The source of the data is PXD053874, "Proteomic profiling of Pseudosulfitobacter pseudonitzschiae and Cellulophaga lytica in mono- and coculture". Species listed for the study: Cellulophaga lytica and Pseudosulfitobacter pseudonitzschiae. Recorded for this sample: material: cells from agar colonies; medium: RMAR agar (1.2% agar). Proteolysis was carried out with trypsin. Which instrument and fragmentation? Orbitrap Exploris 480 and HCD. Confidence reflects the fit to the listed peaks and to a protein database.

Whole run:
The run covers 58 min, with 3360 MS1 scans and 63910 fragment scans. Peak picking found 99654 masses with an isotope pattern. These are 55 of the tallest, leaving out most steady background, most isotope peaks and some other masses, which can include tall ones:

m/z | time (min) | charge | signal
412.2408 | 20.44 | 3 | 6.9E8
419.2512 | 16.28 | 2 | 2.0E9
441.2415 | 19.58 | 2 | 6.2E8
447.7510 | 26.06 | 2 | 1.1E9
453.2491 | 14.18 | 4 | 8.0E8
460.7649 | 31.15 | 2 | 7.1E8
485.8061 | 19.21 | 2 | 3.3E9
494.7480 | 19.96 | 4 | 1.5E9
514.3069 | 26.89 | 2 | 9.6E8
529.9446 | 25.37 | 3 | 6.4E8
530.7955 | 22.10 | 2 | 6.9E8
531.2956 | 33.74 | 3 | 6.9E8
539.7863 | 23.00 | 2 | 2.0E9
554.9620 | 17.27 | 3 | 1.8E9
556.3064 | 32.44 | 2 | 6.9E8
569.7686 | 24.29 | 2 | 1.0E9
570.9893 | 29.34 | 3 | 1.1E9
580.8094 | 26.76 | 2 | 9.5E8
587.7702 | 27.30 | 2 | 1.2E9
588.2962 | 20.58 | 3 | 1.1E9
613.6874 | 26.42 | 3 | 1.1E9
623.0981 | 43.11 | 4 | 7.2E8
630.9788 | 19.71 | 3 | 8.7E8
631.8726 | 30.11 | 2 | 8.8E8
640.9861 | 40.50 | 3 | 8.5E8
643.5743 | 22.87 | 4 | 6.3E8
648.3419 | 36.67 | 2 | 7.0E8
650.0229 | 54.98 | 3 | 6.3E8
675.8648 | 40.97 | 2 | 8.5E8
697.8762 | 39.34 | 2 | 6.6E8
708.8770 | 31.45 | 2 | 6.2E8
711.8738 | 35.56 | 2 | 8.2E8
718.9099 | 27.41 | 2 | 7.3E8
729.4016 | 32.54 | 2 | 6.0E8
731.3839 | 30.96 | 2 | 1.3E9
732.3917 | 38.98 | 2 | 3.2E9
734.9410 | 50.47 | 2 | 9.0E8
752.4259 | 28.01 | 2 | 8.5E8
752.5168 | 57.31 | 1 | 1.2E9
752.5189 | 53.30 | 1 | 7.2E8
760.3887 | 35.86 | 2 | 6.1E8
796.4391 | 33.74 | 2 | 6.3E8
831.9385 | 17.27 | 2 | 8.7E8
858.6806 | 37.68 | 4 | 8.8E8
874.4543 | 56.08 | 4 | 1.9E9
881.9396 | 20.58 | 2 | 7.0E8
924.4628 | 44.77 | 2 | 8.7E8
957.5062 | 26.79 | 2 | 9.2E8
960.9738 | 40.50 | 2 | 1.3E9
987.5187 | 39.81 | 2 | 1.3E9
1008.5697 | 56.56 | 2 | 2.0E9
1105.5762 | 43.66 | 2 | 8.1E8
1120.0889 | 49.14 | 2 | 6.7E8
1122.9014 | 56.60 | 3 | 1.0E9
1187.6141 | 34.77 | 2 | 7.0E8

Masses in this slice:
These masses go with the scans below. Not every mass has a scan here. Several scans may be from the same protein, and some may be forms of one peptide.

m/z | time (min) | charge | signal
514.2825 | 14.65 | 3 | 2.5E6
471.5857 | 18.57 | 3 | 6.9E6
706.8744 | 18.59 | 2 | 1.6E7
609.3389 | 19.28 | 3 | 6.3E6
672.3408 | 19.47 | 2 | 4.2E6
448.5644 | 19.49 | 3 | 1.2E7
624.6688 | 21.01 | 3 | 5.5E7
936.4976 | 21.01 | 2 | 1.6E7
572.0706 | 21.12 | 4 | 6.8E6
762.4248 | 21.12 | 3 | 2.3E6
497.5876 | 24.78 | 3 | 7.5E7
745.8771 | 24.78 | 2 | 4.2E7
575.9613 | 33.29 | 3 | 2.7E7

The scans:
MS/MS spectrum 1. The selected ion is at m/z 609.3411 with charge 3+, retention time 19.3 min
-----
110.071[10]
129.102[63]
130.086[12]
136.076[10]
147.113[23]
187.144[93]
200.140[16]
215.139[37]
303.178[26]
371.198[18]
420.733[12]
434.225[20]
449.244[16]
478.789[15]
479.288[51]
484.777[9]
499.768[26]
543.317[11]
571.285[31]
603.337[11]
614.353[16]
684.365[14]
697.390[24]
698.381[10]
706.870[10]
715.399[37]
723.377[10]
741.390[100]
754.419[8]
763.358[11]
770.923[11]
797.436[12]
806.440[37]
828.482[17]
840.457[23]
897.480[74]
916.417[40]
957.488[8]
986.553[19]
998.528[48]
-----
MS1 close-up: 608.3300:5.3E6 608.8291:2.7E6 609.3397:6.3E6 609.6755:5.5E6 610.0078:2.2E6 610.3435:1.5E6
ID: TIAKEATLTGVGLHTGEK, 99%
Marked peaks:
  741.39 y7
  187.14 a2
  897.48 y9
  129.10 y1-H2O
  998.53 y10
  215.14 b2
  715.40 b7
  806.44 y16 2+
  571.29 y5
  499.77 y10 2+
  697.39 b7-H2O
  147.11 y1
  840.46 y8
  434.23 y4
  986.55 b10
  371.20 y7 2+
  828.48 b8
  449.24 y9 2+
  614.35 b6
  200.14 internal AK
  684.37 y6
  420.73 y8 2+
  130.09 y1-NH3
  797.44 y16-H2O 2+
  543.32 b5
  770.92 y15 2+
  603.34 parent-H2O 3+
  706.87 y14 2+
  723.38 y7-H2O
  110.07 imm. H
  484.78 b10-H2O 2+

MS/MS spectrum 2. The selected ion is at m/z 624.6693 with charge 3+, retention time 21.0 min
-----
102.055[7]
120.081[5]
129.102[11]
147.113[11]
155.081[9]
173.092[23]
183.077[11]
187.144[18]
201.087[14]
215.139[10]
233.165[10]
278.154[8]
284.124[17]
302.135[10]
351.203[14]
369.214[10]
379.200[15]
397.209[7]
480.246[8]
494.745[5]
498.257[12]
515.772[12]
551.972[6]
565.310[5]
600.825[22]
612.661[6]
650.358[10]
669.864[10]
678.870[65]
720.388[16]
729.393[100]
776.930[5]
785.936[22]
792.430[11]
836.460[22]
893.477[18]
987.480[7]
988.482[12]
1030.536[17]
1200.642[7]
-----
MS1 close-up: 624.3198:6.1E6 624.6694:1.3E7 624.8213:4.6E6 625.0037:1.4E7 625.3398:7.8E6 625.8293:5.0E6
ID: EATLTGVGLHTGEKVTMK, 99%
Marked peaks:
  729.39 y14 2+
  678.87 y13 2+
  173.09 a2
  600.83 y11 2+
  785.94 y15 2+
  836.46 y16 2+
  187.14 internal TL-CO
  893.48 y8
  1030.54 y9
  284.12 b3-H2O
  720.39 y14-H2O 2+
  379.20 y3
  201.09 b2
  515.77 y9 2+
  498.26 b5-H2O
  183.08 b2-H2O
  792.43 y7
  129.10 y1-H2O
  147.11 y1
  215.14 internal TL
  302.14 b3
  669.86 y13-H2O 2+
  650.36 y12 2+
  278.15 y2
  397.21 b4-H2O
  102.06 a1
  1200.64 y11
  776.93 y15-H2O 2+

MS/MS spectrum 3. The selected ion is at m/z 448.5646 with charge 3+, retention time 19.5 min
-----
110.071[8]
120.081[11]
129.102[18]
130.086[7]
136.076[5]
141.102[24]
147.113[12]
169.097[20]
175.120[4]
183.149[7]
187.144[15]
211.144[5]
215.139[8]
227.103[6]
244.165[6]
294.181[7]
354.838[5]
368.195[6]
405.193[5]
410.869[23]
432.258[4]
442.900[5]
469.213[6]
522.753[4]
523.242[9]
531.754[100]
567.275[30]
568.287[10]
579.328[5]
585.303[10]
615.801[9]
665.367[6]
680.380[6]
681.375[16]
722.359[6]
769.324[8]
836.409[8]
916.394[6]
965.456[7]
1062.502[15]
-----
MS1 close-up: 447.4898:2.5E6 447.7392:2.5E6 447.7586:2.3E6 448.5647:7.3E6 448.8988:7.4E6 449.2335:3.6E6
ID: LPAPENHGYAFK, 99%
Marked peaks:
  531.75 y9 2+
  567.28 y10 2+
  141.10 internal PA-CO
  410.87 y11 3+
  169.10 internal PA
  129.10 y1-H2O
  1062.50 y9
  147.11 y1
  120.08 imm. F
  585.30 y5
  523.24 y9-NH3 2+
  615.80 y11 2+
  110.07 imm. H
  836.41 y7
  130.09 y1-NH3
  183.15 a2
  965.46 y8
  294.18 y2
  722.36 y6
  227.10 internal PE
  211.14 b2
  136.08 imm. Y
  354.84 y9 3+
  522.75 y9-H2O 2+

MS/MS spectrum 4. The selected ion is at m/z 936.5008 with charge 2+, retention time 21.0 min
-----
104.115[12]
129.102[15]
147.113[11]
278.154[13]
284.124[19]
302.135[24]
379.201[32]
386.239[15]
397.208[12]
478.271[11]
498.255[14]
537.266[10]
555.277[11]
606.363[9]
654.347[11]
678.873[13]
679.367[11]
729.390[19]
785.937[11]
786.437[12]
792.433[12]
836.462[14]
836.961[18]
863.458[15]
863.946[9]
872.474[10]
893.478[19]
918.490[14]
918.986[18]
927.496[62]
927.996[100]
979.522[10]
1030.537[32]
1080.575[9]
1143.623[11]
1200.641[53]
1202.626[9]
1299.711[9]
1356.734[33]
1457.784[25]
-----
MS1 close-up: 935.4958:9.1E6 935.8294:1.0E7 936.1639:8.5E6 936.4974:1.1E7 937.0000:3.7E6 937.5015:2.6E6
The same neutral mass as scan 2, at another charge and at about the same time. Recurring here: scan 2's y3, y7, y8, y9, y11, y13 2+, y15 2+ and y16 2+.
ID: EATLTGVGLHTGEKVTMK, 99%
Marked peaks:
  928.00 parent-NH3 2+
  927.50 parent-H2O 2+
  1200.64 y11
  1356.73 y13
  1030.54 y9
  379.20 y3
  1457.78 y14
  302.14 b3
  284.12 b3-H2O
  893.48 y8
  836.96 y16 2+ iso1
  129.10 y1-H2O
  836.46 y16 2+
  498.26 b5-H2O
  678.87 y13 2+
  278.15 y2
  397.21 b4-H2O
  786.44 y15 2+ iso1
  792.43 y7
  147.11 y1
  478.27 y4
  654.35 b7-H2O
  555.28 b6-H2O
  1143.62 y10
  785.94 y15 2+
  979.52 b10
  1299.71 y12
  606.36 y5
  1080.58 b11

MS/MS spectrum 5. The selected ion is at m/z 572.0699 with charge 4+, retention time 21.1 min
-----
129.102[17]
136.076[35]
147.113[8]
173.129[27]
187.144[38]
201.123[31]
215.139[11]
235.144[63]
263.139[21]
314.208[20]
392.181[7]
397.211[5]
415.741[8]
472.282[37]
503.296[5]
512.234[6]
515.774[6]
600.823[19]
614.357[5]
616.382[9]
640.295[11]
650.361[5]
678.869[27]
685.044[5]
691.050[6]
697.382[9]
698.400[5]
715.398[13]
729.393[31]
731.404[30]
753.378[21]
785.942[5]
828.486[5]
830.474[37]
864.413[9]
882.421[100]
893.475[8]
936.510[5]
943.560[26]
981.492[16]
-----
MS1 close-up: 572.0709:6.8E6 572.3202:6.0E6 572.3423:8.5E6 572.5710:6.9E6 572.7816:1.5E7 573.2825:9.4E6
Against scan 4, this peptide measures about 413.26 Da heavier. Shared peaks include scan 4's y1, y8, y13 2+ and y15 2+. Shifted by that mass: scan 4's b3 to 715.40 (b7 here).
ID: TIAKEATLTGVGLHTGEKVTMK, 99%
Marked peaks:
  187.14 a2
  729.39 y14 2+
  678.87 y13 2+
  600.82 y11 2+
  129.10 y1-H2O
  715.40 b7
  215.14 b2
  697.38 b7-H2O
  147.11 y1
  893.48 y8
  515.77 y9 2+
  691.05 y20 3+
  614.36 b6
  828.49 b8
  650.36 y12 2+
  785.94 y15 2+
  936.51 y18 2+
Likely also present: YVELQDSYK [z=2] - b2 263.14, b3 392.18, y3 397.21, y4 512.23, y5 640.30, y6 753.38, y7 882.42, y8 981.49

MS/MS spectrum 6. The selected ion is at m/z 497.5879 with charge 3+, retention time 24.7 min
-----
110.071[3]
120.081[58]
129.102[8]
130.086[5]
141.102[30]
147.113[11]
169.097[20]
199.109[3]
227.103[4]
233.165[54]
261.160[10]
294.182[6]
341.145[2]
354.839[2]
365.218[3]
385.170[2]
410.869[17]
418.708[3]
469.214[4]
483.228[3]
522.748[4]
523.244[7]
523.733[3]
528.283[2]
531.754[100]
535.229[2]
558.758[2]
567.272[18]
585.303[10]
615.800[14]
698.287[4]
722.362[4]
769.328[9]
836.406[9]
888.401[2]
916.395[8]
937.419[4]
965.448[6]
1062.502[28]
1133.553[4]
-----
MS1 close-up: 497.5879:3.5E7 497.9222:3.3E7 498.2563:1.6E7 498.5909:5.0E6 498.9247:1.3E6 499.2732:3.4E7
Compared with scan 3, the neutral mass is about 147.07 Da heavier. Shared peaks include that scan's y6, y7, y8, y9, y9 2+, y10 2+, y11 2+ and y11 3+.
ID: FLPAPENHGYAFK, 99%
Marked peaks:
  531.75 y9 2+
  120.08 imm. F
  233.17 a2
  141.10 internal PA-CO
  1062.50 y9
  169.10 internal PA
  567.27 y10 2+
  410.87 y11 3+
  615.80 y11 2+
  147.11 y1
  585.30 y5
  261.16 b2
  836.41 y7
  129.10 y1-H2O
  523.24 y9-NH3 2+
  294.18 y2
  965.45 y8
  130.09 y1-NH3
  522.75 y9-H2O 2+
  227.10 internal PE
  698.29 internal PENHGY
  722.36 y6
  418.71 y7 2+
  199.11 internal PE-CO
  365.22 y3
  110.07 imm. H
  483.23 y8 2+
  341.15 internal PEN
  528.28 y4
  535.23 internal PENHG
  558.76 y10-NH3 2+

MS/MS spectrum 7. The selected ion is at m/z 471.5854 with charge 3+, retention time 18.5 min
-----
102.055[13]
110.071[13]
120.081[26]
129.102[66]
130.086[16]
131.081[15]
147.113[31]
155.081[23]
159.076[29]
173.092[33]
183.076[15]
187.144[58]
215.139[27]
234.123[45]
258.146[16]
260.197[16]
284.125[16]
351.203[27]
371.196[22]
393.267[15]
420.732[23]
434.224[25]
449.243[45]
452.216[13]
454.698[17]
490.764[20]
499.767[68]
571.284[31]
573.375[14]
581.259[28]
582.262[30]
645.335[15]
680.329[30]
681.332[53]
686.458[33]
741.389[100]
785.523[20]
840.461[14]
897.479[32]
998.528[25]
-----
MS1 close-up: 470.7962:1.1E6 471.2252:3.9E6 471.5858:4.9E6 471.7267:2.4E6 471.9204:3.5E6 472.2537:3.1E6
Against scan 1, the neutral mass is about 413.27 Da lighter. Recurring here: that scan's y7, y7 2+, y8, y8 2+, y9, y9 2+, y10 and y10 2+.
ID: EATLTGVGLHTGEK, 99%
Marked peaks:
  741.39 y7
  499.77 y10 2+
  129.10 y1-H2O
  187.14 internal TL-CO
  449.24 y9 2+
  173.09 a2
  897.48 y9
  147.11 y1
  571.28 y5
  159.08 internal TG
  215.14 internal TL
  434.22 y4
  998.53 y10
  420.73 y8 2+
  371.20 y7 2+
  490.76 y10-H2O 2+
  284.13 b3-H2O
  130.09 y1-NH3
  258.15 y2-H2O
  183.08 b2-H2O
  131.08 internal TG-CO
  840.46 y8
  110.07 imm. H
  102.06 a1

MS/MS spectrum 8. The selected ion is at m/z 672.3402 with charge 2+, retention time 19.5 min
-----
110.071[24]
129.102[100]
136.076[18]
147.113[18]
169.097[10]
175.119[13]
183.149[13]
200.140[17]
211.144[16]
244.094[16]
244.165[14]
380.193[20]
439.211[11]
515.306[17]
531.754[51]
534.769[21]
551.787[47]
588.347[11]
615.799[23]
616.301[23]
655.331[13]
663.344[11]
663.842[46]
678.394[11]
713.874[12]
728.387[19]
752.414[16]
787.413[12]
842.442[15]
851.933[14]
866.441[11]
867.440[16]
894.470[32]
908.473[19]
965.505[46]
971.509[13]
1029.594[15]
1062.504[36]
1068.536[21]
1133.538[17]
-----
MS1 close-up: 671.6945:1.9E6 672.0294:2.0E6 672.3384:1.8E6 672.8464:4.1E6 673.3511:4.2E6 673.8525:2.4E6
The same neutral mass as scan 3, in a different charge state and at about the same time. Shared peaks include that scan's b2, y1, y9, y9 2+ and y11 2+.
ID: LPAPENHGYAFK, 80% / other, 20%
Marked peaks:
  129.10 y1-H2O
  531.75 y9 2+
  1062.50 y9
  110.07 imm. H
  616.30 y11 2+ iso1
  615.80 y11 2+
  380.19 b7 2+
  147.11 y1
  136.08 imm. Y
  1133.54 y10
  211.14 b2
  183.15 a2

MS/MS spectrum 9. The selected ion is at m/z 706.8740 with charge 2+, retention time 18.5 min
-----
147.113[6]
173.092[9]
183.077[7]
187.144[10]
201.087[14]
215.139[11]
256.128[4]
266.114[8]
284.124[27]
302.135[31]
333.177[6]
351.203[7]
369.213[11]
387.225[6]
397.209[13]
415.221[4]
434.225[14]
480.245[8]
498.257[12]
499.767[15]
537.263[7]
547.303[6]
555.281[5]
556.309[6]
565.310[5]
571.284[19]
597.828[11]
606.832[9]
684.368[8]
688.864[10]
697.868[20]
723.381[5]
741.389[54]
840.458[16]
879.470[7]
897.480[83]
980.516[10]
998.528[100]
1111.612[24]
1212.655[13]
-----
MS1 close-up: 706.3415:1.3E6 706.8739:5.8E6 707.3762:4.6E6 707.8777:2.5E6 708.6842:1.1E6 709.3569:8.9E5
The same neutral mass as scan 7, at another charge and at about the same time. Recurring here: scan 7's y1, y4, y5, y7, y8, y9, y10 and y10 2+.
ID: EATLTGVGLHTGEK, 99%
Marked peaks:
  998.53 y10
  897.48 y9
  741.39 y7
  302.14 b3
  284.12 b3-H2O
  1111.61 y11
  697.87 parent-H2O 2+
  571.28 y5
  840.46 y8
  499.77 y10 2+
  434.23 y4
  201.09 b2
  397.21 b4-H2O
  1212.66 y12
  498.26 b5-H2O
  215.14 internal TL
  597.83 y12-H2O 2+
  980.52 y10-H2O
  187.14 internal TL-CO
  606.83 y12 2+
  173.09 a2
  684.37 y6
  183.08 b2-H2O
  879.47 y9-H2O
  147.11 y1
  556.31 y11 2+
  333.18 y3
  387.23 a4
  547.30 y11-H2O 2+
  723.38 y7-H2O
  555.28 b6-H2O
  415.22 b4

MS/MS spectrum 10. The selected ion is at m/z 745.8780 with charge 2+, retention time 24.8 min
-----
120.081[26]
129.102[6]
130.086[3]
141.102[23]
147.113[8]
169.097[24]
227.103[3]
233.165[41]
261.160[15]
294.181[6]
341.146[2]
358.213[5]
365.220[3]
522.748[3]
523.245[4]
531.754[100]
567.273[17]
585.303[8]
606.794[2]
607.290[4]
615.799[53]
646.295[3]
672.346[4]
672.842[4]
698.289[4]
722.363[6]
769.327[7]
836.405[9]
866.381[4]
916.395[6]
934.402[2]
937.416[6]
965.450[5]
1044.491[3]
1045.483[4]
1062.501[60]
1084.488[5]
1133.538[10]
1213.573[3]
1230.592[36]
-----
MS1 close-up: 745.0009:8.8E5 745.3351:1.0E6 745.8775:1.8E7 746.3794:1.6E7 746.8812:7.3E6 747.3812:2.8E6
Same neutral mass as scan 6, in a different charge state and at about the same time. Recurring here: scan 6's y5, y6, y7, y8, y9, y9 2+, y10 2+ and y11 2+.
ID: FLPAPENHGYAFK, 99%
Marked peaks:
  531.75 y9 2+
  1062.50 y9
  615.80 y11 2+
  233.17 a2
  1230.59 y11
  120.08 imm. F
  169.10 internal PA
  141.10 internal PA-CO
  567.27 y10 2+
  261.16 b2
  1133.54 y10
  836.41 y7
  147.11 y1
  585.30 y5
  722.36 y6
  129.10 y1-H2O
  294.18 y2
  358.21 b3
  965.45 y8
  607.29 y11-NH3 2+
  523.25 y9-NH3 2+
  1045.48 y9-NH3
  672.84 y12 2+ iso1
  698.29 internal PENHGY
  672.35 y12 2+
  130.09 y1-NH3
  227.10 internal PE
  365.22 y3
  1213.57 y11-NH3
  646.30 internal PAPENH
  522.75 y9-H2O 2+
  1044.49 y9-H2O
  341.15 internal PEN
  606.79 y11-H2O 2+

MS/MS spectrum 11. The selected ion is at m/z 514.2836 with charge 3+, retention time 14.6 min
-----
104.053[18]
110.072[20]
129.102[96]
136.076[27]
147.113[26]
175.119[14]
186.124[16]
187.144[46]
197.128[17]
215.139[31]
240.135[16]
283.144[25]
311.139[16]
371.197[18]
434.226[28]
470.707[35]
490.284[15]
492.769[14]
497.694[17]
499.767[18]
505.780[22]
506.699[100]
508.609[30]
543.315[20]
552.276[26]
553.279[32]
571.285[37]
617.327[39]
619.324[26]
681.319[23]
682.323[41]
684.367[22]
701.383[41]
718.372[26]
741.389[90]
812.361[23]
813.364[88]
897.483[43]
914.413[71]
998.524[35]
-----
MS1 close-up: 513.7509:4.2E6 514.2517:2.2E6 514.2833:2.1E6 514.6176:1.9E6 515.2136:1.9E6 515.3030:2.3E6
Relative to scan 7, the neutral mass is about 128.09 Da heavier. Recurring here: scan 7's y1, y4, y5, y7, y7 2+, y9, y10 and y10 2+.
ID: KEATLTGVGLHTGEK, 99%
Marked peaks:
  129.10 y1-H2O
  741.39 y7
  897.48 y9
  701.38 b7
  571.29 y5
  998.52 y10
  553.28 y5-H2O
  508.61 parent-NH3 3+
  434.23 y4
  147.11 y1
  684.37 y6
  110.07 imm. H
  543.32 b5
  371.20 y7 2+
  499.77 y10 2+
  240.14 b2-H2O

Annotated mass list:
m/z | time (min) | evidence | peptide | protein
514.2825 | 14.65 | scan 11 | KEATLTGVGLHTGEK | fabZ
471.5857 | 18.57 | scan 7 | EATLTGVGLHTGEK | fabZ
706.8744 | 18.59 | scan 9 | EATLTGVGLHTGEK | fabZ
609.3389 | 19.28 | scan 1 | TIAKEATLTGVGLHTGEK | fabZ
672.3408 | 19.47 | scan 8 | LPAPENHGYAFK (uncertain) | fabZ, if the peptide is right
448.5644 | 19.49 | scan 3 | LPAPENHGYAFK | fabZ
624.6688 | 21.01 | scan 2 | EATLTGVGLHTGEKVTMK | fabZ
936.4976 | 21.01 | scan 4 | EATLTGVGLHTGEKVTMK | fabZ
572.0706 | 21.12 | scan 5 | TIAKEATLTGVGLHTGEKVTMK | fabZ
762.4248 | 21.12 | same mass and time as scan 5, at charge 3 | TIAKEATLTGVGLHTGEKVTMK | fabZ
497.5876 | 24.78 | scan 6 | FLPAPENHGYAFK | fabZ
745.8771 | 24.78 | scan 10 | FLPAPENHGYAFK | fabZ
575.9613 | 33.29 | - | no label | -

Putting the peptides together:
- Scans 1, 2, 3, 4, 5, 6, 7, 9, 10 and 11: 7 peptides of Multifunctional fusion protein (fabZ, F0RCQ3). These scans cover residues 11-45 of its 467 residues. Scan 8 may belong here too.